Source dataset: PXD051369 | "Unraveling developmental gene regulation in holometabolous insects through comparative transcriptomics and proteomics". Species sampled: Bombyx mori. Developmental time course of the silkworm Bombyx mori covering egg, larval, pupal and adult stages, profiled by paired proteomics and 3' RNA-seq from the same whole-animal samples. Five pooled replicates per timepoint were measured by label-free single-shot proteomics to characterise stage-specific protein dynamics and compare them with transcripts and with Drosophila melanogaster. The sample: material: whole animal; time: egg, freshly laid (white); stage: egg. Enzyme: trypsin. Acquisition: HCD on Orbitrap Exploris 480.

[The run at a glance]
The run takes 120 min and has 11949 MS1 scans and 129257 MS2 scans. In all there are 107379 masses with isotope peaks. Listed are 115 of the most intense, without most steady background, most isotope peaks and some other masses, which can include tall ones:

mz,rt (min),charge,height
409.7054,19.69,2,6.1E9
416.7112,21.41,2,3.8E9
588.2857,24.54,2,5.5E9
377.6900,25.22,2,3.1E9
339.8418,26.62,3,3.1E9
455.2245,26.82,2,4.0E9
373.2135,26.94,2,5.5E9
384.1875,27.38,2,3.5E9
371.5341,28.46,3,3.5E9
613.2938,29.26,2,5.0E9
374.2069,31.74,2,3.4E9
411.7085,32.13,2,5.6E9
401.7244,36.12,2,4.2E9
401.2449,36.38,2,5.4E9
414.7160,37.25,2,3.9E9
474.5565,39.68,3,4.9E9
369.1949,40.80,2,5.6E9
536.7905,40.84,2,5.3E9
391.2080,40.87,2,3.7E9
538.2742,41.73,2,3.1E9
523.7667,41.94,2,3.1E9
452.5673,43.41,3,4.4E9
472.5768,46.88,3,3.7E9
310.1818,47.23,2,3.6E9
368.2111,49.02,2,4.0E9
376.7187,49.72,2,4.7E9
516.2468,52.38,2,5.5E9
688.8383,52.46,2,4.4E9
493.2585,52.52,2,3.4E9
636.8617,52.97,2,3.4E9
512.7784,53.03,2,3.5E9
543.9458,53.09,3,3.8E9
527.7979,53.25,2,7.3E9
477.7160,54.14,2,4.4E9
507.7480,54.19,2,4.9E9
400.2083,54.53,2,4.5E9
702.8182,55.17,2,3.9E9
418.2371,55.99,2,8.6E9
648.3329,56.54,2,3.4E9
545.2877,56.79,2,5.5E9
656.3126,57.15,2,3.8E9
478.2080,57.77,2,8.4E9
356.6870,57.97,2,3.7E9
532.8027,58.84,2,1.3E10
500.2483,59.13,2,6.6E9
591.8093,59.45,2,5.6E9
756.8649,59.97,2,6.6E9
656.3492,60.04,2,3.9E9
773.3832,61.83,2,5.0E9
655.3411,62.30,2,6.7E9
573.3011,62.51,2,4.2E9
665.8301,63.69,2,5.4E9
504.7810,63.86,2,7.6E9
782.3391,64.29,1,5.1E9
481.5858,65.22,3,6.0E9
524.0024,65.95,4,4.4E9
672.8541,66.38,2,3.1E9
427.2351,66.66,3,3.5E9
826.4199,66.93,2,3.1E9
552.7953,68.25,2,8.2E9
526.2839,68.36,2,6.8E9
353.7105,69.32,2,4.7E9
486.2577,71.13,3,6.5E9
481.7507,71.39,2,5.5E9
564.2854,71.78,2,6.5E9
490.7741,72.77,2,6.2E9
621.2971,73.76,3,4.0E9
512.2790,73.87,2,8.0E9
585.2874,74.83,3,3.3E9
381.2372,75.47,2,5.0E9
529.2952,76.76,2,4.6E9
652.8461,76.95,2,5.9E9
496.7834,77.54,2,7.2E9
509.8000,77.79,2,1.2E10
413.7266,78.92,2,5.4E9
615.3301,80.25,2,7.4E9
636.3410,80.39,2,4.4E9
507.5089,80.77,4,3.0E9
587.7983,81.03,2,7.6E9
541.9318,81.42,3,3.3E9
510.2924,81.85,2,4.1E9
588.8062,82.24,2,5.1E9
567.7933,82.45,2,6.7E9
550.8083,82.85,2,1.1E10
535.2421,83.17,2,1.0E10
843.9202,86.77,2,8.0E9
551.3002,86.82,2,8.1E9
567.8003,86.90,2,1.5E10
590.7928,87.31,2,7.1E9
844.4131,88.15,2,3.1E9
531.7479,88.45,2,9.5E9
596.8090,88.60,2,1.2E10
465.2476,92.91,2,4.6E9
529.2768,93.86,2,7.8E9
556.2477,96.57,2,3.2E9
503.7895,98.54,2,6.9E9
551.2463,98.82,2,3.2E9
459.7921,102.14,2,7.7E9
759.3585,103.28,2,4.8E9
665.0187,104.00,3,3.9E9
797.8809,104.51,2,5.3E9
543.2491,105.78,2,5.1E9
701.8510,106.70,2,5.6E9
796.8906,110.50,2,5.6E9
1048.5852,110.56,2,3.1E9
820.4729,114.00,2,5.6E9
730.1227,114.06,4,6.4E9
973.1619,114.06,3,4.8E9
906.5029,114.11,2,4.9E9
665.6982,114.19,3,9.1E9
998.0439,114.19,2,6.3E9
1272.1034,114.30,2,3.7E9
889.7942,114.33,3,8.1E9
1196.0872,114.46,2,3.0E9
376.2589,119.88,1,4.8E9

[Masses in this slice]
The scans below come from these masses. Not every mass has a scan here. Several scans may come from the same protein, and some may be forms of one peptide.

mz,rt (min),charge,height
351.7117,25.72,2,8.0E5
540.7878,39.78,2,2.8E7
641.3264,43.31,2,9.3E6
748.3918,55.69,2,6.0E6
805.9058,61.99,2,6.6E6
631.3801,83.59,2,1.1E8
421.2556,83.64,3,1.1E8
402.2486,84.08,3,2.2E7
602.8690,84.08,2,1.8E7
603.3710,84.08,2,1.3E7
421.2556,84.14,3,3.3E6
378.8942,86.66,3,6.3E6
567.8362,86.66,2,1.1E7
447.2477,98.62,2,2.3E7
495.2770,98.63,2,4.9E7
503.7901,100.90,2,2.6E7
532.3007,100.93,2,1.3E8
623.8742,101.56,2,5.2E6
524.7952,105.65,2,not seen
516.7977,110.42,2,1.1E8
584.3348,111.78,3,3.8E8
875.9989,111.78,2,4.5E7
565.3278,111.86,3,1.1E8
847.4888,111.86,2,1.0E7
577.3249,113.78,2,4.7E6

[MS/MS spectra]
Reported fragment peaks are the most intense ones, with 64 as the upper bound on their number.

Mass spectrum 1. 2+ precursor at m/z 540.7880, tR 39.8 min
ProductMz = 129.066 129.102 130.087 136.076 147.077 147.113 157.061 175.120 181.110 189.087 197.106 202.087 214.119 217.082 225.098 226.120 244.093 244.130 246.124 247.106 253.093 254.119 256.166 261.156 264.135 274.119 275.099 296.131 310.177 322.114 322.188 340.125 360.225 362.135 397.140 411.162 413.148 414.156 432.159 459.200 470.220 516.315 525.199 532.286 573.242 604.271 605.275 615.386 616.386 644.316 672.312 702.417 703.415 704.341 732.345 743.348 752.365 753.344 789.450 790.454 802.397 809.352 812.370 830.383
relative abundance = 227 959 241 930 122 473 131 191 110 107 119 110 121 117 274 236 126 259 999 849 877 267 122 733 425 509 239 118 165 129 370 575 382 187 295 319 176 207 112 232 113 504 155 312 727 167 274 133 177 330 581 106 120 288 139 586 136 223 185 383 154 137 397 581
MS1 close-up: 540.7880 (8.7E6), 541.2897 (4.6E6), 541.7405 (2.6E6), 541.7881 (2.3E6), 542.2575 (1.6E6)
Matched peaks:
y1+ +K	147.113
y2+ +N	261.156
y3+ +V	360.225
y5+ +GV	516.315
y6+ +V	615.386
y7+ +S	702.417
y8+ +S	789.450
y1-H2O+	129.102
y1-NH3+	130.087
y2-NH3+	244.130
b2-H2O+	274.119
b3-NH3+	362.135
b6-H2O+	604.271
a2+	264.135
VGV internal	256.166
imm(Y)	136.076
First choice: QYSSVGVVNK, 0.99
From: Vitellogenin (VG, Q27309)

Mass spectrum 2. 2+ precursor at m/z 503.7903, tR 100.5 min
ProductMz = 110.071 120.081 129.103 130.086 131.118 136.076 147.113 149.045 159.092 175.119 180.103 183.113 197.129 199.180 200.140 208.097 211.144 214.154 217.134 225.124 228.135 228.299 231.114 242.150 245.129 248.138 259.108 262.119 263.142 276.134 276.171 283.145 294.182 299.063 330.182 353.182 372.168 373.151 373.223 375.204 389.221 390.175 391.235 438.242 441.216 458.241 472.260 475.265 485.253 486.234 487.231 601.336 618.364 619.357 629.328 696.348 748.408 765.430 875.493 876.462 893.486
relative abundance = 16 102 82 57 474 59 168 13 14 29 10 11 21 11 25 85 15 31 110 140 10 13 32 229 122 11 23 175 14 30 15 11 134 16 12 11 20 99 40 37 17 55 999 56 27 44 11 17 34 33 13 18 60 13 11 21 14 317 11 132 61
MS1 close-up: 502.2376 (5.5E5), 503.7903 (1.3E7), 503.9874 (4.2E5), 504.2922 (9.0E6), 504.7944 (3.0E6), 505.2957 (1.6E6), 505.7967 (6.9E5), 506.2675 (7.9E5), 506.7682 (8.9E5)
Matched peaks:
y1+ +K	147.113
y2+ +F	294.182
y3+ +P	391.235
y5+ +NI	618.364
y6+ +F	765.430
y7+ +Q	893.486
b2+ +LQ	242.150
b3+ +F	389.221
y1-H2O+	129.103
y1-NH3+	130.086
y2-H2O+	276.171
y3-H2O+	373.223
y5-NH3+	601.336
y6-NH3+	748.408
y7-NH3+	876.462
b2-NH3+	225.124
b4-H2O+	485.253
b4-NH3+	486.234
a2+	214.154
NI-CO internal	200.140
IP internal	211.144
PF-CO internal	217.134
NI internal	228.135
PF internal	245.129
QF-CO internal	248.138
FN internal	262.119
QF internal	276.134
FNI internal	375.204
QFN internal	390.175
FNIP internal	472.260
imm(F)	120.081
First choice: LQFNIPFK, 0.99
From: Vitellogenin (VG, Q27309)

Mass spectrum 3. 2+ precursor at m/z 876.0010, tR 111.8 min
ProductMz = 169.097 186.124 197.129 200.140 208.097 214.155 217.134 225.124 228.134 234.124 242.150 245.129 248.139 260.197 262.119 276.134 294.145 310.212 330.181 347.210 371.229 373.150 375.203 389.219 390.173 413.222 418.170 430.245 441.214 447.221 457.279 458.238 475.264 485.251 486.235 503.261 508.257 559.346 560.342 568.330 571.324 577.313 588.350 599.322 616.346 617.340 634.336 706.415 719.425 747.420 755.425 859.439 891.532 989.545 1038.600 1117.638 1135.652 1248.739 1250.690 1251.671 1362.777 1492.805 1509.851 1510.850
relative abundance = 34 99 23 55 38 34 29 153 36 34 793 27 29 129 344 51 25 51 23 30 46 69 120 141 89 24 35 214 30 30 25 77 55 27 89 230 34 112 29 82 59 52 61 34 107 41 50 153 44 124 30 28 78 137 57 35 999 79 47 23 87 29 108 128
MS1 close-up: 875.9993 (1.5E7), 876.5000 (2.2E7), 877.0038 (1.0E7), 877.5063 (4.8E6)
Against scan 2, this peptide measures about 744.42 Da heavier. The peaks in common include scan 2's b2+ and b3+. Moved by the same mass: that scan's y1+ to 891.532 (y7+ here), y2+ to 1038.600 (y8+ here), y3+ to 1135.652 (y9+ here), y6+ to 1509.851 (y12+ here).
Matched peaks:
y2+ +IK	260.197
y5+ +GIE	559.346
y6+ +F	706.415
y7+ +K[Carbamidomethyl]	891.532
y8+ +F	1038.600
y9+ +P	1135.652
y9++	568.330
y10+ +I	1248.739
y12+ +FN	1509.851
y12++	755.425
b2+ +LQ	242.150
b3+ +F	389.219
b4+ +N	503.261
b5+ +I	616.346
y3-H2O+	371.229
y9-H2O+	1117.638
b2-NH3+	225.124
b4-H2O+	485.251
b4-NH3+	486.235
b5-NH3+	599.322
a2+	214.155
a4+	475.264
a5+	588.350
NI-CO internal	200.140
PF-CO internal	217.134
NI internal	228.134
FN-CO internal	234.124
PF internal	245.129
QF-CO internal	248.139
FN internal	262.119
QF internal	276.134
FNI internal	375.203
PFK[Carbamidomethyl] internal	430.245
FGIE internal	447.221
PFK[Carbamidomethyl]F internal	577.313
PFK[Carbamidomethyl]FG internal	634.336
PFK[Carbamidomethyl]FGI internal	747.420
y12+ 13C	1510.850
First choice: LQFNIPFK[Carbamidomethyl]FGIEIK, 0.90
From: Vitellogenin (VG, Q27309)

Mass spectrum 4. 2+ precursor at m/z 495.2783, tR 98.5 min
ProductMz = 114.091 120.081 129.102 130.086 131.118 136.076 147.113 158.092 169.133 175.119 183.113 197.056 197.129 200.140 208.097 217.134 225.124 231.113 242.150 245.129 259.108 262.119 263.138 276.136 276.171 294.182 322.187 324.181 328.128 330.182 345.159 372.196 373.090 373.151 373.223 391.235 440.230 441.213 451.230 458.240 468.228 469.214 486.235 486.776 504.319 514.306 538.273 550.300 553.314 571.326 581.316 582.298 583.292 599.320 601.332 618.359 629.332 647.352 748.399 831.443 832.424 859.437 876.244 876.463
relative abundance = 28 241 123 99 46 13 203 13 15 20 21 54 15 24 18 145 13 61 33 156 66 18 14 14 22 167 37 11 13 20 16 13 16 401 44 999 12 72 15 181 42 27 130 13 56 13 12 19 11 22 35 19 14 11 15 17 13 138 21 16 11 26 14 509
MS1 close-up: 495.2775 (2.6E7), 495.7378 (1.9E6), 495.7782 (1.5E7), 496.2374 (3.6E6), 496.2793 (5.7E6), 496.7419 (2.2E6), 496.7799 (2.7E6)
Against scan 2, this peptide measures about 17.02 Da lighter. Recurring here: scan 2's y1+, y2+, y3+ and y5+. Moved by the same mass: scan 2's b2+ to 225.124, b3+ to 372.196, y7+ to 876.463.
Matched peaks:
y1+ +K	147.113
y2+ +F	294.182
y3+ +P	391.235
y4+ +I	504.319
y5+ +N	618.359
y7+ +Q[Ammonia-loss]F	876.463
b2+ +LQ[Ammonia-loss]	225.124
b3+ +F	372.196
b4+ +N	486.235
b5+ +I	599.320
y1-H2O+	129.102
y1-NH3+	130.086
y2-H2O+	276.171
y3-H2O+	373.223
y5-NH3+	601.332
y6-NH3+	748.399
y7-NH3+	859.437
b2-NH3+	208.097
b4-H2O+	468.228
b4-NH3+	469.214
b5-NH3+	582.298
a2+	197.129
a4+	458.240
a5+	571.326
PF-CO internal	217.134
Q[Ammonia-loss]F-CO internal	231.113
PF internal	245.129
Q[Ammonia-loss]F internal	259.108
FN internal	262.119
Q[Ammonia-loss]FN internal	373.151
imm(F)	120.081
First choice: LQ[Ammonia-loss]FNIPFK, 0.70
From: Vitellogenin (VG, Q27309), if the peptide is right

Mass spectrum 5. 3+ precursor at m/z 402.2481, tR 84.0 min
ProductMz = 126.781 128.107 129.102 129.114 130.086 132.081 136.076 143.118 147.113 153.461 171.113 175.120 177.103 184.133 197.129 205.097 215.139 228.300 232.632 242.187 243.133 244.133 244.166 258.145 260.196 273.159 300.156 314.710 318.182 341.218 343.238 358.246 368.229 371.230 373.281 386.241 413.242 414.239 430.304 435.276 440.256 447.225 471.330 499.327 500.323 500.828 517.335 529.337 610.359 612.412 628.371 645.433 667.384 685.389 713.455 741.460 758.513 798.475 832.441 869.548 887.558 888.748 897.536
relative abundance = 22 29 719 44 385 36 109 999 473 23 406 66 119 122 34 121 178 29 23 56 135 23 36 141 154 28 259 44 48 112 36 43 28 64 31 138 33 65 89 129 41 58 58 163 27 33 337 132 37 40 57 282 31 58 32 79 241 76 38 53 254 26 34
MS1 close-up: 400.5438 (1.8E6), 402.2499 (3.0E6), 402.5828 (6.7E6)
Matched peaks:
y1+ +K	147.113
y2+ +I	260.196
y3+ +L	373.281
y4+ +G	430.304
y5+ +S	517.335
y6+ +K	645.433
y7+ +I	758.513
y8+ +E	887.558
y9++ +I	500.828
y10++ +G	529.337
b2+ +FG	205.097
b3+ +I	318.182
b4+ +E	447.225
y1-H2O+	129.102
y1-NH3+	130.086
y2-H2O+	242.187
y5-H2O+	499.327
y6-NH3++	314.710
y8-H2O+	869.548
y8-H2O++	435.276
a2+	177.103
GI-CO internal	143.118
GI internal	171.113
IE-CO internal	215.139
IE internal	243.133
SGL internal	258.145
KSG internal	273.159
GIE internal	300.156
EIK internal	371.230
IKSG internal	386.241
GIEI internal	413.242
First choice: FGIEIKSGLIK, 0.99
From: Vitellogenin (VG, Q27309)

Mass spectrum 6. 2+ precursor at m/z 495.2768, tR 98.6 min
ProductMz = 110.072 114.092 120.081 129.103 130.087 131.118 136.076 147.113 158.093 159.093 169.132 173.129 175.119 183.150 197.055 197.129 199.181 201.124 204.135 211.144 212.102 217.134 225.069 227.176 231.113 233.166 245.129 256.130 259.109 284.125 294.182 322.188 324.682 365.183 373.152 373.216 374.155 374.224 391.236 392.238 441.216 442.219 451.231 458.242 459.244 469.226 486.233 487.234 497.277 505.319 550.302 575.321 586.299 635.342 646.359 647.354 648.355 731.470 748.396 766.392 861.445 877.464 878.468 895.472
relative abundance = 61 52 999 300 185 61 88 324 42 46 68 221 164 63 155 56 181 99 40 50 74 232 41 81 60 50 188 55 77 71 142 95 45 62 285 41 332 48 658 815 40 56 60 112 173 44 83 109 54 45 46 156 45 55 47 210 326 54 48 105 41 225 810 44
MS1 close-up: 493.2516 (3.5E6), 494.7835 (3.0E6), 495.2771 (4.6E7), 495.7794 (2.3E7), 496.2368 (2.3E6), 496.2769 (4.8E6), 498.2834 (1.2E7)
Compared with scan 2, this peptide measures about 17.03 Da lighter. Recurring here: scan 2's y1+, y2+ and y3+. Shifted by that mass: scan 2's y6+ to 748.396.
Matched peaks:
y1+ +K	147.113
y2+ +F	294.182
y3+ +P	391.236
y6+ +FN[Ammonia-loss]I	748.396
b4+	486.233
y1-H2O+	129.103
y1-NH3+	130.087
a4+	458.242
QFN[Ammonia-loss] internal	373.152
imm(F)	120.081
First choice: LQFN[Ammonia-loss]IPFK, 0.55; alternatively LQ[Ammonia-loss]FNIPFK, 0.15
Too few site-determining ions to place the modification firmly.
From: Vitellogenin (VG, Q27309), if the peptide is right

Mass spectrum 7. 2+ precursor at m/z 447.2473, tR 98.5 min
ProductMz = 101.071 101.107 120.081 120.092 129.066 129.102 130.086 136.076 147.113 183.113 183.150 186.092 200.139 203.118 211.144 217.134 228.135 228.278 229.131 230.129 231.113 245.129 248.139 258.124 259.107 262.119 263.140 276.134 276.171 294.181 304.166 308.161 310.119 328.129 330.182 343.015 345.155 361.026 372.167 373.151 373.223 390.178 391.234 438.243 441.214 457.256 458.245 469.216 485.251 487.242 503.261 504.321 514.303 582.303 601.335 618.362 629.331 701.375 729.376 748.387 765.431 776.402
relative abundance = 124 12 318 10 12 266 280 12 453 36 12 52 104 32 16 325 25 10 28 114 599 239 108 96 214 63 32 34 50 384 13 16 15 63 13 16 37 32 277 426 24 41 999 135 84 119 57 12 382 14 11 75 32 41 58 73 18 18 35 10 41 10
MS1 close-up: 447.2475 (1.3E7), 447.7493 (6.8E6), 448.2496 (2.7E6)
Against scan 2, this peptide measures about 113.09 Da lighter. Recurring here: that scan's y1+, y2+, y3+, y5+ and y6+. Shifted by that mass: that scan's b3+ to 276.134 (b2+ here).
Matched peaks:
y1+ +K	147.113
y2+ +F	294.181
y3+ +P	391.234
y4+ +I	504.321
y5+ +N	618.362
y6+ +F	765.431
b2+ +QF	276.134
b3+ +N	390.178
b4+ +I	503.261
y1-H2O+	129.102
y1-NH3+	130.086
y2-H2O+	276.171
y3-H2O+	373.223
y5-NH3+	601.335
b2-H2O+	258.124
b2-NH3+	259.107
b3-H2O+	372.167
b3-NH3+	373.151
b4-H2O+	485.251
b5-H2O+	582.303
b6-H2O+	729.376
a1+	101.071
a2+	248.139
prec-H2O++	438.243
IP-CO internal	183.150
NI-CO internal	200.139
IP internal	211.144
PF-CO internal	217.134
NI internal	228.135
PF internal	245.129
FN internal	262.119
imm(K)	101.107
imm(F)	120.081
First choice: QFNIPFK, 0.99
From: Vitellogenin (VG, Q27309)

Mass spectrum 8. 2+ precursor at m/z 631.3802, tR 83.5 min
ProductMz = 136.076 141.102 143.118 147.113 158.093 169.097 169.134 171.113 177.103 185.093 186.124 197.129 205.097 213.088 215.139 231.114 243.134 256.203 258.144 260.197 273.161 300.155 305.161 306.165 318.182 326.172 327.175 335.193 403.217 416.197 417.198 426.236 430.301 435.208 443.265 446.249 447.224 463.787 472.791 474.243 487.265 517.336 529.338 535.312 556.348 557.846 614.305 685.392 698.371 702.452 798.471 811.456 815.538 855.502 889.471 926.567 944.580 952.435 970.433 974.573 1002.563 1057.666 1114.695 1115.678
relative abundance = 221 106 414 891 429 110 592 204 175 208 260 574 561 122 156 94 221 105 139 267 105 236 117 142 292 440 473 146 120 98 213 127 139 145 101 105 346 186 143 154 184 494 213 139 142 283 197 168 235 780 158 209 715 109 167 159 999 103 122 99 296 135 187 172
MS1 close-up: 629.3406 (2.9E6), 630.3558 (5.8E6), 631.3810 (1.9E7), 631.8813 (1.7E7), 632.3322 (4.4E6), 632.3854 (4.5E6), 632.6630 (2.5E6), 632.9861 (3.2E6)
Compared with scan 5, this peptide measures about 57.02 Da heavier. Recurring here: that scan's b2+, b3+, b4+, y1+, y2+, y4+ and y5+. Shifted by that mass, divided by the ion's charge: that scan's y6+ to 702.452, y7+ to 815.538, y8+ to 944.580, y9++ to 529.338, y10++ to 557.846.
Matched peaks:
y1+ +K	147.113
y2+ +I	260.197
y4+ +GL	430.301
y5+ +S	517.336
y6+ +K[Carbamidomethyl]	702.452
y7+ +I	815.538
y8+ +E	944.580
y8++	472.791
y9+ +I	1057.666
y9++	529.338
y10+ +G	1114.695
y10++	557.846
b2+ +FG	205.097
b3+ +I	318.182
b4+ +E	447.224
b8+	889.471
b9+ +L	1002.563
y8-H2O+	926.567
y8-H2O++	463.787
a2+	177.103
a9+	974.573
GI-CO internal	143.118
GI internal	171.113
IE-CO internal	215.139
IE internal	243.134
SGL internal	258.144
GIE internal	300.155
IK[Carbamidomethyl]SG internal	443.265
First choice: FGIEIK[Carbamidomethyl]SGLIK, 0.90
From: Vitellogenin (VG, Q27309)

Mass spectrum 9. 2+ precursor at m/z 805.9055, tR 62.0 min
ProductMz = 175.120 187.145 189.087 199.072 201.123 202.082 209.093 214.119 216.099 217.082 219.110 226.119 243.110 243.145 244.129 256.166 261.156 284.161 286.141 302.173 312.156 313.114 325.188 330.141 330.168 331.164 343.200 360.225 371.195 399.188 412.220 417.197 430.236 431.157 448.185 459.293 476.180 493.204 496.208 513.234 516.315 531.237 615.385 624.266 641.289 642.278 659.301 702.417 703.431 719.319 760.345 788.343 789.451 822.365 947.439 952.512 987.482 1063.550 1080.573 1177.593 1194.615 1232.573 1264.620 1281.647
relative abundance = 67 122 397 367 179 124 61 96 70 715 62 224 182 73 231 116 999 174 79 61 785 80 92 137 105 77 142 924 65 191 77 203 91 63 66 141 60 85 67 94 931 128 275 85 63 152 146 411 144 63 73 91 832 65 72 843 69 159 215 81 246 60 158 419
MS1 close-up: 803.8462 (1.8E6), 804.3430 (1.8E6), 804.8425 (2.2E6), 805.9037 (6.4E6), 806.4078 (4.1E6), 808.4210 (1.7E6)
Against scan 1, the neutral mass is about 530.23 Da heavier. Recurring here: scan 1's y2+, y3+, y5+, y6+, y7+ and y8+.
Matched peaks:
y2+ +NK	261.156
y3+ +V	360.225
y4+ +V	459.293
y5+ +G	516.315
y6+ +V	615.385
y7+ +S	702.417
y8+ +S	789.451
y9+ +Y	952.512
y10+ +Q	1080.573
y11+ +N	1194.615
y12+ +S	1281.647
b2+ +DT	217.082
b3+ +L	330.168
b4+ +S	417.197
b5+ +N	531.237
b6+ +Q	659.301
b7+ +Y	822.365
y2-H2O+	243.145
y2-NH3+	244.129
y3-NH3+	343.200
y10-NH3+	1063.550
y11-NH3+	1177.593
y12-NH3+	1264.620
b2-H2O+	199.072
b3-H2O+	312.156
b4-H2O+	399.188
b5-H2O+	513.234
b6-H2O+	641.289
b6-NH3+	642.278
a2+	189.087
a3+	302.173
LS internal	201.123
SN internal	202.082
VN internal	214.119
NQ internal	243.110
VGV internal	256.166
SNQ internal	330.141
SSVG internal	331.164
SNQY internal	493.204
First choice: DTLSNQYSSVGVVNK, 0.99
From: Vitellogenin (VG, Q27309)

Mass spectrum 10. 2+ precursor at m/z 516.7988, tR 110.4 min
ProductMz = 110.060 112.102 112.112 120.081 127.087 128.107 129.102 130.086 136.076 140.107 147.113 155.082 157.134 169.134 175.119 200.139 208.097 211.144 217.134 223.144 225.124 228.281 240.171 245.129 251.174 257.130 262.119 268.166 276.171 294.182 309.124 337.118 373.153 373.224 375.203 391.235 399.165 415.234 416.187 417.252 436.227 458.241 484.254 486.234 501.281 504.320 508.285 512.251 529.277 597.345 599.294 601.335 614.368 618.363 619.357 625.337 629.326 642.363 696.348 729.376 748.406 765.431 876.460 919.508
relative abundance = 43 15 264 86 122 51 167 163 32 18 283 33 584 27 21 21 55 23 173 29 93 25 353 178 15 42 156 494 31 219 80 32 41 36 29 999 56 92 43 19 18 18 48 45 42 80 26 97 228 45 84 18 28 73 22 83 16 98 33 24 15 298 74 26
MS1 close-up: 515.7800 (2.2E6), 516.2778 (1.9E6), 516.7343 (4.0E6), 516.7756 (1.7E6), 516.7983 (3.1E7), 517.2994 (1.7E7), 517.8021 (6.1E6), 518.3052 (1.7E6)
Compared with scan 2, the neutral mass is about 26.02 Da heavier. Recurring here: scan 2's y1+, y2+, y3+, y5+ and y6+. Shifted by that mass: that scan's b2+ to 268.166, b3+ to 415.234.
Matched peaks:
y1+ +K	147.113
y2+ +F	294.182
y3+ +P	391.235
y4+ +I	504.320
y5+ +N	618.363
y6+ +F	765.431
b1+ +[Delta:H(2)C(2)]-L	140.107
b2+ +Q	268.166
b3+ +F	415.234
b4+ +N	529.277
b5+ +I	642.363
y1-H2O+	129.102
y1-NH3+	130.086
y2-H2O+	276.171
y3-H2O+	373.224
y5-NH3+	601.335
y6-NH3+	748.406
y7-NH3+	876.460
b4-NH3+	512.251
b5-NH3+	625.337
a1+	112.112
a2+	240.171
a4+	501.281
a5+	614.368
prec-NH3++	508.285
IP internal	211.144
PF-CO internal	217.134
PF internal	245.129
FN internal	262.119
FNI internal	375.203
imm(F)	120.081
First choice: [Delta:H(2)C(2)]-LQFNIPFK, 0.90
From: Vitellogenin (VG, Q27309)

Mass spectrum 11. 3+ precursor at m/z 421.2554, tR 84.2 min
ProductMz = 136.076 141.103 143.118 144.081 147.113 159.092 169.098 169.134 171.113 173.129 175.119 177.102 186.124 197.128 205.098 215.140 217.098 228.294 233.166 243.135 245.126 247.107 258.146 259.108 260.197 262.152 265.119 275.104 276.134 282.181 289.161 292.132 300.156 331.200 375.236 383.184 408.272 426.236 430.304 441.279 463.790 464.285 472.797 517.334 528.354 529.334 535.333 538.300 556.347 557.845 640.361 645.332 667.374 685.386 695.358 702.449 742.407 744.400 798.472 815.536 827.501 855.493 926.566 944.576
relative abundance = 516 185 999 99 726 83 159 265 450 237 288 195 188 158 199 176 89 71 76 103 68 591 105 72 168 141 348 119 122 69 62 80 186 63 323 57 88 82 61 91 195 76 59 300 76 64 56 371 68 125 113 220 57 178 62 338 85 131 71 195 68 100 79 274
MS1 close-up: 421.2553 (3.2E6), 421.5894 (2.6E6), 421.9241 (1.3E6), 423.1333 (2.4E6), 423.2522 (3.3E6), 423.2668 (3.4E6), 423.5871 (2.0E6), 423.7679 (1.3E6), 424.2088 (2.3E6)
Same neutral mass as scan 8, at another charge. Recurring here: scan 8's y4+, y5+, y6+, y7+, y8+, y8++, y9++ and y10++.
Matched peaks:
y1+ +K	147.113
y2+ +I	260.197
y4+ +GL	430.304
y5+ +S	517.334
y6+ +K[Carbamidomethyl]	702.449
y7+ +I	815.536
y7++	408.272
y8+ +E	944.576
y8++	472.797
y9++ +I	529.334
y10++ +G	557.845
b2+ +FG	205.098
y8-H2O+	926.566
y8-H2O++	463.790
a2+	177.102
SGL internal	258.146
GIE internal	300.156
First choice: FGIEIK[Carbamidomethyl]SGLIK, 0.90
From: Vitellogenin (VG, Q27309)

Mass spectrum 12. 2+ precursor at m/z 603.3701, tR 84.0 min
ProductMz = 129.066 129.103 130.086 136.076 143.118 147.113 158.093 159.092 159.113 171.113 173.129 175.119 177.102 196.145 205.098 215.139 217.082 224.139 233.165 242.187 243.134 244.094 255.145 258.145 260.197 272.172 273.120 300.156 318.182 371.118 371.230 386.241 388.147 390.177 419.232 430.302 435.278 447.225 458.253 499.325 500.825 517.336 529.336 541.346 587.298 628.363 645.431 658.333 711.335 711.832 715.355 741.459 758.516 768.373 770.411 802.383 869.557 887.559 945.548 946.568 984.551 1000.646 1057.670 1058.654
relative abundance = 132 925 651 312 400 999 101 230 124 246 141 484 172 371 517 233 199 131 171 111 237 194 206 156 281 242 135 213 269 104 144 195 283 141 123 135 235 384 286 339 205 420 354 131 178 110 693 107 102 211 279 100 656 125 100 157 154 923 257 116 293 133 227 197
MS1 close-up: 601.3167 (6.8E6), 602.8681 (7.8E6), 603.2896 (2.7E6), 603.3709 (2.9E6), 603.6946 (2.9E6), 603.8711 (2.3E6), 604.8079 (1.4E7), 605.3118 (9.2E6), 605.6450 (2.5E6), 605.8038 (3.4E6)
Matched peaks:
y1+ +K	147.113
y2+ +I	260.197
y4+ +GL	430.302
y5+ +S	517.336
y6+ +K	645.431
y7+ +I	758.516
y8+ +E	887.559
y9+ +I	1000.646
y9++	500.825
y10+ +G	1057.670
y10++	529.336
b2+ +FG	205.098
b3+ +I	318.182
b4+ +E	447.225
b9+	945.548
y1-H2O+	129.103
y1-NH3+	130.086
y2-H2O+	242.187
y5-H2O+	499.325
y8-H2O++	435.278
a2+	177.102
a4+	419.232
GI-CO internal	143.118
GI internal	171.113
IE-CO internal	215.139
IE internal	243.134
SGL internal	258.145
GIE internal	300.156
EIK internal	371.230
IKSG internal	386.241
First choice: FGIEIKSGLIK via the M+1 peak, 0.99
From: Vitellogenin (VG, Q27309)

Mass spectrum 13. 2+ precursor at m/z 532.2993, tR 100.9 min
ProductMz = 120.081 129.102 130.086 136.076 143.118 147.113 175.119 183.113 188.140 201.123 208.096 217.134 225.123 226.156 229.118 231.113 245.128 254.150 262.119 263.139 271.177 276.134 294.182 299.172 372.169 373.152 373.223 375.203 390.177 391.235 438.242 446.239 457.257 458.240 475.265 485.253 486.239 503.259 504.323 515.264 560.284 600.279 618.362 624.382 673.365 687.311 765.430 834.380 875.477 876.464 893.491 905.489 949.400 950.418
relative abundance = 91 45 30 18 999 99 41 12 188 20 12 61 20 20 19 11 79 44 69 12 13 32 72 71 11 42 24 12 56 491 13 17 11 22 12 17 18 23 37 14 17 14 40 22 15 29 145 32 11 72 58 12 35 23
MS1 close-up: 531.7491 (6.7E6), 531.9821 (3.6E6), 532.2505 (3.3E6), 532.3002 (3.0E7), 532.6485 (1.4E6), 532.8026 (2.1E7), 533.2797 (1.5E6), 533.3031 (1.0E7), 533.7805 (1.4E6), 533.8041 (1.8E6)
Compared with scan 2, this peptide measures about 57.02 Da heavier. Shared peaks include that scan's y1+, y2+, y3+, y5+, y6+ and y7+. Moved by the same mass: scan 2's b2+ to 299.172, b3+ to 446.239.
Matched peaks:
y1+ +K	147.113
y2+ +F	294.182
y3+ +P	391.235
y4+ +I	504.323
y5+ +N	618.362
y6+ +F	765.430
y7+ +Q	893.491
b2+ +[Carbamidomethyl]-LQ	299.172
b3+ +F	446.239
b4+ +N	560.284
b5+ +I	673.365
y1-H2O+	129.102
y1-NH3+	130.086
y3-H2O+	373.223
y7-NH3+	876.464
a1+	143.118
a2+	271.177
PF-CO internal	217.134
PF internal	245.128
FN internal	262.119
QF internal	276.134
FNI internal	375.203
QFN internal	390.177
QFNI internal	503.259
imm(F)	120.081
First choice: [Carbamidomethyl]-LQFNIPFK, 0.90
From: Vitellogenin (VG, Q27309)

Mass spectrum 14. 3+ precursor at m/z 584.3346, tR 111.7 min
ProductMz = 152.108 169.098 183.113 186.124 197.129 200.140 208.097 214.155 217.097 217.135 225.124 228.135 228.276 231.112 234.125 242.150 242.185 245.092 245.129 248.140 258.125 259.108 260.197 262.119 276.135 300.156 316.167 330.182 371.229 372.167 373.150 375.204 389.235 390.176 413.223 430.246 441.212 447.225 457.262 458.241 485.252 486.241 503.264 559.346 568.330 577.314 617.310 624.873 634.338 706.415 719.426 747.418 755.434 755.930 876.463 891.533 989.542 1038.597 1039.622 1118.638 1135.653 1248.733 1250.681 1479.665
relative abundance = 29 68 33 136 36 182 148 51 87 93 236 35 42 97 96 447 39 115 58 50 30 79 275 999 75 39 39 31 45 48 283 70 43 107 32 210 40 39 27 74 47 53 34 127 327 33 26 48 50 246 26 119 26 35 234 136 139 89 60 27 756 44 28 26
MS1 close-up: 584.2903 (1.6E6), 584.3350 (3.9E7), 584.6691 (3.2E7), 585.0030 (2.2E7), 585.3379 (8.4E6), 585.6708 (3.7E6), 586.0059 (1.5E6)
Same neutral mass as scan 3, in a different charge state and at about the same time. Recurring here: that scan's y5+, y6+, y7+, y8+, y9+, y9++, y10+ and y12++.
Matched peaks:
y2+ +IK	260.197
y5+ +GIE	559.346
y6+ +F	706.415
y7+ +K[Carbamidomethyl]	891.533
y8+ +F	1038.597
y9+ +P	1135.653
y9++	568.330
y10+ +I	1248.733
y10++	624.873
y12++ +FN	755.434
b2+ +LQ	242.150
b4+ +FN	503.264
y2-H2O+	242.185
y3-H2O+	371.229
b2-NH3+	225.124
b4-H2O+	485.252
b4-NH3+	486.241
a2+	214.155
NI-CO internal	200.140
PF-CO internal	217.135
NI internal	228.135
FN-CO internal	234.125
PF internal	245.129
QF-CO internal	248.140
FN internal	262.119
QF internal	276.135
GIE internal	300.156
FNI internal	375.204
QFN internal	390.176
PFK[Carbamidomethyl] internal	430.246
FGIE internal	447.225
PFK[Carbamidomethyl]F internal	577.314
PFK[Carbamidomethyl]FG internal	634.338
PFK[Carbamidomethyl]FGI internal	747.418
y12++ 13C	755.930
First choice: LQFNIPFK[Carbamidomethyl]FGIEIK, 0.90
From: Vitellogenin (VG, Q27309)

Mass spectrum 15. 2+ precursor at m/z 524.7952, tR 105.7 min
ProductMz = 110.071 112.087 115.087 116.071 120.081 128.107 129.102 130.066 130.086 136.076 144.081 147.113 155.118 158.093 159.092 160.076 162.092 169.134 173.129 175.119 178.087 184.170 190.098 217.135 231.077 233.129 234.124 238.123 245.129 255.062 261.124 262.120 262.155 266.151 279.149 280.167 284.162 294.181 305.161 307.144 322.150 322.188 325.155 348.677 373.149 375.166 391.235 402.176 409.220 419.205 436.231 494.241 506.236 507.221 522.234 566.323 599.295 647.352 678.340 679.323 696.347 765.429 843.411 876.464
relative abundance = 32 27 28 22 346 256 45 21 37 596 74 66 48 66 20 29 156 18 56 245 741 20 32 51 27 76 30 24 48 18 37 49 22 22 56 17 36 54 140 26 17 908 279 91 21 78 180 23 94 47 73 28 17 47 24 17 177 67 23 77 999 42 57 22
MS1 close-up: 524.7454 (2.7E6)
Matched peaks:
y1+ +K	147.113
y2+ +F	294.181
y3+ +P	391.235
y6+ +FNI	765.429
b2+ +[Acetyl]-LQ	284.162
y1-H2O+	129.102
y1-NH3+	130.086
y7-NH3+	876.464
b2-H2O+	266.151
a1+	128.107
imm(F)	120.081
First choice: [Acetyl]-LQFNIPFK, 0.40
From: Vitellogenin (VG, Q27309), if the peptide is right

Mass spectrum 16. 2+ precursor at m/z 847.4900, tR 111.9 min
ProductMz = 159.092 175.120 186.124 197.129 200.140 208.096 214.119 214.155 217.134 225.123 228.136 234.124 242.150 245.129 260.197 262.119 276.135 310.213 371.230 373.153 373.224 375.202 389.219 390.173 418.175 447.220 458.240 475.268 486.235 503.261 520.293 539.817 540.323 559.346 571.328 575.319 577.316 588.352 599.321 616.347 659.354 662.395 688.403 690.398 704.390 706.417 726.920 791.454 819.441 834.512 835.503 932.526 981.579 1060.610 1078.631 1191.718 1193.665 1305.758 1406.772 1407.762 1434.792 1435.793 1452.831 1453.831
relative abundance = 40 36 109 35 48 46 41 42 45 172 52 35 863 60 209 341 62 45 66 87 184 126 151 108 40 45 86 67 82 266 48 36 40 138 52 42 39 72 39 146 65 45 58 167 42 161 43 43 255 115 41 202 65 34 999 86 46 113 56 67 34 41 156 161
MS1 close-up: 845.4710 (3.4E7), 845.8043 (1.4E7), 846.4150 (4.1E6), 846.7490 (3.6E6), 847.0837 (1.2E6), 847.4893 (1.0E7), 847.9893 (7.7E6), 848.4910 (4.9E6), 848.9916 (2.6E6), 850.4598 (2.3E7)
Compared with scan 14, the neutral mass is about 57.02 Da lighter. Shared peaks include scan 14's b2+, b4+, y2+, y5+ and y6+. Moved by the same mass, divided by the ion's charge: that scan's y7+ to 834.512, y8+ to 981.579, y9+ to 1078.631, y9++ to 539.817, y10+ to 1191.718.
Matched peaks:
y2+ +IK	260.197
y5+ +GIE	559.346
y6+ +F	706.417
y7+ +K	834.512
y8+ +F	981.579
y9+ +P	1078.631
y9++	539.817
y10+ +I	1191.718
y12+ +FN	1452.831
y12++	726.920
b2+ +LQ	242.150
b3+ +F	389.219
b4+ +N	503.261
b5+ +I	616.347
b12+	1434.792
y3-H2O+	371.230
y6-H2O+	688.403
y12-NH3+	1435.793
b2-NH3+	225.123
b4-NH3+	486.235
b5-NH3+	599.321
a2+	214.155
a4+	475.268
a5+	588.352
NI-CO internal	200.140
PF-CO internal	217.134
NI internal	228.136
FN-CO internal	234.124
PF internal	245.129
FN internal	262.119
QF internal	276.135
PFK internal	373.224
FNI internal	375.202
PFKF internal	520.293
PFKFG internal	577.316
PFKFGI internal	690.398
y9++ 13C	540.323
y12+ 13C	1453.831
First choice: LQFNIPFKFGIEIK, 0.99
From: Vitellogenin (VG, Q27309)

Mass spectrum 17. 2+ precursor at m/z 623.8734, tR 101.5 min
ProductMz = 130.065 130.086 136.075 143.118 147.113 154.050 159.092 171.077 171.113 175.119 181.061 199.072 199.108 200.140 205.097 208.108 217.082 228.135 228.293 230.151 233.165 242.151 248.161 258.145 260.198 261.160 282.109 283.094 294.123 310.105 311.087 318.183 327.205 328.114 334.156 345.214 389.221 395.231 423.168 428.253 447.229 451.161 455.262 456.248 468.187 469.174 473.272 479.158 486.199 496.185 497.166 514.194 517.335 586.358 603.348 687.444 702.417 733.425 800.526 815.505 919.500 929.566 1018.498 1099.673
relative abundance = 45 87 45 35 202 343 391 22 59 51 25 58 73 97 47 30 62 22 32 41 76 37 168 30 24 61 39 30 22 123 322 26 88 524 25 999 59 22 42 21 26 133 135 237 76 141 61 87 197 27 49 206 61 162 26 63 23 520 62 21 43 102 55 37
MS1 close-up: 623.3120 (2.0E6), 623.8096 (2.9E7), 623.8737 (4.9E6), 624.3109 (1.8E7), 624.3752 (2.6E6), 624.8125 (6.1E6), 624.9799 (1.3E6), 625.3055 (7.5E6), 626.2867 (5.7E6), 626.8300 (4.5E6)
Matched peaks:
y1+ +K	147.113
y2+ +I	260.198
y5+ +SGL	517.335
y6+ +K[Acetyl]	687.444
y7+ +I	800.526
y8+ +E	929.566
y10+ +GI	1099.673
b2+ +FG	205.097
b3+ +I	318.183
b4+ +E	447.229
y1-NH3+	130.086
imm(K(ac))	143.118
First choice: FGIEIK[Acetyl]SGLIK, 0.40
From: Vitellogenin (VG, Q27309), if the peptide is right

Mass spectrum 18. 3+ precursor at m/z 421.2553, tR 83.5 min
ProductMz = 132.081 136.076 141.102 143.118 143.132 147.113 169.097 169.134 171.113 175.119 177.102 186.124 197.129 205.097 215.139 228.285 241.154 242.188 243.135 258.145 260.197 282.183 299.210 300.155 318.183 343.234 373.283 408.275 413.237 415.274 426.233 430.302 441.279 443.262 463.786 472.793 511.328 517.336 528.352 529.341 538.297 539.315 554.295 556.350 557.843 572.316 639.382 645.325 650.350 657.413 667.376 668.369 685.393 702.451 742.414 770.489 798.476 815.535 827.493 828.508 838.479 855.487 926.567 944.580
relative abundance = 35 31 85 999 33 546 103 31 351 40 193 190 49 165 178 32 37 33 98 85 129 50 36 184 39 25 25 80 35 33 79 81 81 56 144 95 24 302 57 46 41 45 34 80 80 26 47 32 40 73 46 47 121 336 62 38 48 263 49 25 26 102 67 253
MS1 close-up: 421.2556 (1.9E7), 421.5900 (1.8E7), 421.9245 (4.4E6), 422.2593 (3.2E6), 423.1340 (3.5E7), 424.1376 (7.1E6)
The same precursor as scan 11. Shared peaks include scan 11's y5+, y6+, y7+, y7++, y8+, y8++, y9++ and y10++.
Matched peaks:
y1+ +K	147.113
y2+ +I	260.197
y3+ +L	373.283
y4+ +G	430.302
y5+ +S	517.336
y6+ +K[Carbamidomethyl]	702.451
y7+ +I	815.535
y7++	408.275
y8+ +E	944.580
y8++	472.793
y9++ +I	529.341
y10++ +G	557.843
b2+ +FG	205.097
b3+ +I	318.183
y2-H2O+	242.188
y8-H2O+	926.567
y8-H2O++	463.786
a2+	177.102
GI-CO internal	143.118
GI internal	171.113
IE-CO internal	215.139
IE internal	243.135
SGL internal	258.145
IK[Carbamidomethyl] internal	299.210
GIE internal	300.155
GIEI internal	413.237
IK[Carbamidomethyl]SG internal	443.262
First choice: FGIEIK[Carbamidomethyl]SGLIK, 0.90
From: Vitellogenin (VG, Q27309)

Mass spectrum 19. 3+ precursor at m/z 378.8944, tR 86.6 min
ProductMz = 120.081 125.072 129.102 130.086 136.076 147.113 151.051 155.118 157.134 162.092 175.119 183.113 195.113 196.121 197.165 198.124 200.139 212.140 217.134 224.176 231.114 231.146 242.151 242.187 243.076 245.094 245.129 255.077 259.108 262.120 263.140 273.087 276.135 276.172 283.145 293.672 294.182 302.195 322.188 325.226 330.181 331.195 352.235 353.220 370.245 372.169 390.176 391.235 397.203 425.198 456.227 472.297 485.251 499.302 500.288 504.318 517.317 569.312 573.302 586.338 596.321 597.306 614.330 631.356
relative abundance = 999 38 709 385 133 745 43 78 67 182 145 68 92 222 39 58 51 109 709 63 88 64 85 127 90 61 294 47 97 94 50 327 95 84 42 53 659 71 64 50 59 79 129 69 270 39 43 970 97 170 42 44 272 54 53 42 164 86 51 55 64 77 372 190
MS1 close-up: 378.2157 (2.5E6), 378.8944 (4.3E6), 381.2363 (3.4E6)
Against scan 13, the neutral mass is about 71.08 Da heavier. Recurring here: scan 13's y1+, y2+, y3+ and y4+. Moved by the same mass: scan 13's b2+ to 370.245 (b3+ here), b3+ to 517.317 (b4+ here), b4+ to 631.356 (b5+ here).
Matched peaks:
y1+ +K	147.113
y2+ +F	294.182
y3+ +P	391.235
y3++	196.121
y4+ +I	504.318
b2+ +KL	242.187
b3+ +Q	370.245
b4+ +F	517.317
b5+ +N	631.356
y1-H2O+	129.102
y1-NH3+	130.086
y2-H2O+	276.172
b2-H2O+	224.176
b3-H2O+	352.235
b3-NH3+	353.220
b4-H2O+	499.302
b4-NH3+	500.288
b5-NH3+	614.330
PF-CO internal	217.134
LQ internal	242.151
PF internal	245.129
FN internal	262.120
QF internal	276.135
QFN internal	390.176
imm(F)	120.081
First choice: KLQFNIPFK, 0.99
From: Vitellogenin (VG, Q27309)

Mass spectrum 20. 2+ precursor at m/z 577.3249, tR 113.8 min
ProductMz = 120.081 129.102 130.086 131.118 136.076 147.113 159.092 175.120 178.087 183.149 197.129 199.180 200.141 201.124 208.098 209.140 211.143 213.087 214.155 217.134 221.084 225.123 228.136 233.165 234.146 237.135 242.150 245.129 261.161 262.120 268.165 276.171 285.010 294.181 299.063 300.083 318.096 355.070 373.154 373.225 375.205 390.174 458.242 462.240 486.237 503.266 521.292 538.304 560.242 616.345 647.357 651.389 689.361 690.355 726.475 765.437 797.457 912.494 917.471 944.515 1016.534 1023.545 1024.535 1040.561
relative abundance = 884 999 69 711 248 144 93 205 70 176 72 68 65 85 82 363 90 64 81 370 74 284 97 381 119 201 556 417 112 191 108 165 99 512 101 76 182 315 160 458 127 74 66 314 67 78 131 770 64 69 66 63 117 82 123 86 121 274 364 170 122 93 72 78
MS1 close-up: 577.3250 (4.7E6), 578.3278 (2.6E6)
Relative to scan 2, this peptide measures about 147.07 Da heavier. Recurring here: scan 2's b2+. Moved by the same mass: that scan's y1+ to 294.181 (y2+ here), y3+ to 538.304 (y4+ here), y5+ to 765.437 (y6+ here), y6+ to 912.494 (y7+ here), y7+ to 1040.561 (y8+ here).
Matched peaks:
y2+ +KF	294.181
y4+ +PF	538.304
y5+ +I	651.389
y6+ +N	765.437
y7+ +F	912.494
y8+ +Q	1040.561
b2+ +LQ	242.150
b4+ +FN	503.266
b5+ +I	616.345
y2-H2O+	276.171
y8-NH3+	1023.545
b2-NH3+	225.123
b4-NH3+	486.237
a2+	214.155
PFK internal	373.225
FNI internal	375.205
imm(F)	120.081
First choice: LQFNIPFKF, 0.99
From: Vitellogenin (VG, Q27309)

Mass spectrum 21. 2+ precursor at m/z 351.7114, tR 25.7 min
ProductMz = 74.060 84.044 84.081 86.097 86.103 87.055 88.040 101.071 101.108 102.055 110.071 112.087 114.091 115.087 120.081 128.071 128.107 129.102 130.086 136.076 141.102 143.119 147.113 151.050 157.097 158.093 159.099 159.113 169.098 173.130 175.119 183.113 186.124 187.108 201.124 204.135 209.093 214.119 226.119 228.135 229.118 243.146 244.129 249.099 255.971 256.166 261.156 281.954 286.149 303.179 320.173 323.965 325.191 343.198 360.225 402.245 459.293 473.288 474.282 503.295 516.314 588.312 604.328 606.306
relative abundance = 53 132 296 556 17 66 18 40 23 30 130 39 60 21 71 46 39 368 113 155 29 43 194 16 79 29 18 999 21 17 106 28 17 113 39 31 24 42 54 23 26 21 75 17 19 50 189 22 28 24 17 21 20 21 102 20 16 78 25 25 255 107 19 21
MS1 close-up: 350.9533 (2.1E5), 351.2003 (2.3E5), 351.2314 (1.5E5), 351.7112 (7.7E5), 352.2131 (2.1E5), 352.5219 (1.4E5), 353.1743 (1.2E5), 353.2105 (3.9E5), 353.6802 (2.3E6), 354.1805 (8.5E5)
Against scan 1, the neutral mass is about 378.15 Da lighter. Recurring here: that scan's y1+, y2+, y3+ and y5+.
Matched peaks:
y1+ +K	147.113
y2+ +N	261.156
y3+ +V	360.225
y4+ +V	459.293
y5+ +G	516.314
b2+ +SV	187.108
b3+ +G	244.129
b4+ +V	343.198
y1-H2O+	129.102
y1-NH3+	130.086
y2-H2O+	243.146
b2-H2O+	169.098
b3-H2O+	226.119
b4-H2O+	325.191
a2+	159.113
VG internal	157.097
VN-CO internal	186.124
VN internal	214.119
VGV internal	256.166
imm(K-NH3)	84.081
imm(N)	87.055
imm(K)	101.108
First choice: SVGVVNK, 0.98
From: Vitellogenin (VG, Q27309)

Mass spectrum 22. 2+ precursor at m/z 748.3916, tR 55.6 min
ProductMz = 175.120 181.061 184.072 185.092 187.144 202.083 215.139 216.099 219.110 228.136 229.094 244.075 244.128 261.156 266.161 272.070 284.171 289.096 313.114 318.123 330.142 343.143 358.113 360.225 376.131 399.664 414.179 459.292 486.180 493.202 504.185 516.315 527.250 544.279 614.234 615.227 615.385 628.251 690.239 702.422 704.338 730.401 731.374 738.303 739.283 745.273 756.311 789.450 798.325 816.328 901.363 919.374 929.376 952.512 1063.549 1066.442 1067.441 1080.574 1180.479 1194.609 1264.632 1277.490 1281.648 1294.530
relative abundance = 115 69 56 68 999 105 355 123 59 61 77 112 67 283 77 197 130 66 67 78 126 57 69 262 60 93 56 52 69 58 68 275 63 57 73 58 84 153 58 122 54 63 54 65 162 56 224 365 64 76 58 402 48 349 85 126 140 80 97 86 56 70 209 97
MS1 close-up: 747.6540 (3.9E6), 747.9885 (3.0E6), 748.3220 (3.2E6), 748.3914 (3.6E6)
Against scan 9, the neutral mass is about 115.03 Da lighter. Shared peaks include that scan's y5+, y6+, y7+, y8+, y9+, y10+, y11+ and y12+. Shifted by that mass: that scan's b3+ to 215.139 (b2+ here), b6+ to 544.279 (b5+ here).
Matched peaks:
y2+ +NK	261.156
y3+ +V	360.225
y4+ +V	459.292
y5+ +G	516.315
y6+ +V	615.385
y7+ +S	702.422
y8+ +S	789.450
y9+ +Y	952.512
y10+ +Q	1080.574
y11+ +N	1194.609
y12+ +S	1281.648
b2+ +TL	215.139
b5+ +SNQ	544.279
y2-NH3+	244.128
y10-NH3+	1063.549
y12-NH3+	1264.632
b5-NH3+	527.250
a2+	187.144
SN-H2O internal	184.072
SN internal	202.083
SNQ internal	330.142
SNQY internal	493.202
First choice: TLSNQYSSVGVVNK, 0.99
From: Vitellogenin (VG, Q27309)

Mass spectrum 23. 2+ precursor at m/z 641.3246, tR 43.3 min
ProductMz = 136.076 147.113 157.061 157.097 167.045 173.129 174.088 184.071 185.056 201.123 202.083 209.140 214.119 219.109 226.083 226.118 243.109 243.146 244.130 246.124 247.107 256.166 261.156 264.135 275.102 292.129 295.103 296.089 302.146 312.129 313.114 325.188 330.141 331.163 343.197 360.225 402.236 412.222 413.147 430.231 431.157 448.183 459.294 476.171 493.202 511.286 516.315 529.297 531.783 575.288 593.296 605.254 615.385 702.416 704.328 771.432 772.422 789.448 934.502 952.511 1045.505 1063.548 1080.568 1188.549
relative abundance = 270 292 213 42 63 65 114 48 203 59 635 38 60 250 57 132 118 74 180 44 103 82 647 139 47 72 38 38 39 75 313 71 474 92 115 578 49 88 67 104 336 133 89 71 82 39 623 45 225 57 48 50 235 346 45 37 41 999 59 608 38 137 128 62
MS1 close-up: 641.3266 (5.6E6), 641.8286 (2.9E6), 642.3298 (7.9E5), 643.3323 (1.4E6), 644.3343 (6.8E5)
Compared with scan 1, the neutral mass is about 201.07 Da heavier. Shared peaks include that scan's y1+, y2+, y3+, y5+, y6+, y7+ and y8+.
Matched peaks:
y1+ +K	147.113
y2+ +N	261.156
y3+ +V	360.225
y4+ +V	459.294
y5+ +G	516.315
y6+ +V	615.385
y7+ +S	702.416
y8+ +S	789.448
y9+ +Y	952.511
y10+ +Q	1080.568
b2+ +SN	202.083
b3+ +Q	330.141
b4+ +Y	493.202
y2-H2O+	243.146
y2-NH3+	244.130
y3-NH3+	343.197
y8-H2O+	771.432
y8-NH3+	772.422
y9-H2O+	934.502
y10-NH3+	1063.548
y10-H2O++	531.783
b2-H2O+	184.071
b2-NH3+	185.056
b3-H2O+	312.129
b3-NH3+	313.114
a2+	174.088
a3+	302.146
VG internal	157.097
VN internal	214.119
NQ internal	243.109
VGV internal	256.166
QY-CO internal	264.135
QY internal	292.129
SSVG internal	331.163
imm(Y)	136.076
First choice: SNQYSSVGVVNK, 0.99
From: Vitellogenin (VG, Q27309)

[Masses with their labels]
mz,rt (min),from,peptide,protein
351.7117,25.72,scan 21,SVGVVNK,VG
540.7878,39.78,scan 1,QYSSVGVVNK,VG
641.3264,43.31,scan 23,SNQYSSVGVVNK,VG
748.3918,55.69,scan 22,TLSNQYSSVGVVNK,VG
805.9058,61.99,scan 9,DTLSNQYSSVGVVNK,VG
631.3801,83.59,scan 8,FGIEIK[Carbamidomethyl]SGLIK,VG
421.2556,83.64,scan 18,FGIEIK[Carbamidomethyl]SGLIK,VG
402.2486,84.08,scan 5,FGIEIKSGLIK,VG
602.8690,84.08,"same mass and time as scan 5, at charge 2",FGIEIKSGLIK,VG
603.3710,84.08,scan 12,FGIEIKSGLIK via the M+1 peak,VG
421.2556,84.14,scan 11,FGIEIK[Carbamidomethyl]SGLIK,VG
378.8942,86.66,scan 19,KLQFNIPFK,VG
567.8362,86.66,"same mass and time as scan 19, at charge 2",KLQFNIPFK,VG
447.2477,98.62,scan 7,QFNIPFK,VG
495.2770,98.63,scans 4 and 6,LQ[Ammonia-loss]FNIPFK (uncertain),"VG, if the peptide is right"
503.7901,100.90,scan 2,LQFNIPFK,VG
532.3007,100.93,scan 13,[Carbamidomethyl]-LQFNIPFK,VG
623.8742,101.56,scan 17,FGIEIK[Acetyl]SGLIK (only a guess),"VG, if the peptide is right"
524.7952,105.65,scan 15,[Acetyl]-LQFNIPFK (only a guess),"VG, if the peptide is right"
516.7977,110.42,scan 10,[Delta:H(2)C(2)]-LQFNIPFK,VG
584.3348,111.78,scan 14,LQFNIPFK[Carbamidomethyl]FGIEIK,VG
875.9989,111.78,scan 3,LQFNIPFK[Carbamidomethyl]FGIEIK,VG
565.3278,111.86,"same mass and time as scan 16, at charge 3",LQFNIPFKFGIEIK,VG
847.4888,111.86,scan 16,LQFNIPFKFGIEIK,VG
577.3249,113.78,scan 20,LQFNIPFKF,VG

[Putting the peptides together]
- Scans 1, 2, 3, 5, 7, 8, 9, 10, 11, 12, 13, 14, 16, 18, 19, 20, 21, 22 and 23: 11 peptides of Vitellogenin (VG, Q27309). These scans cover residues 997-1030 of its 1782 residues. Scans 4, 6, 15 and 17 may belong here too.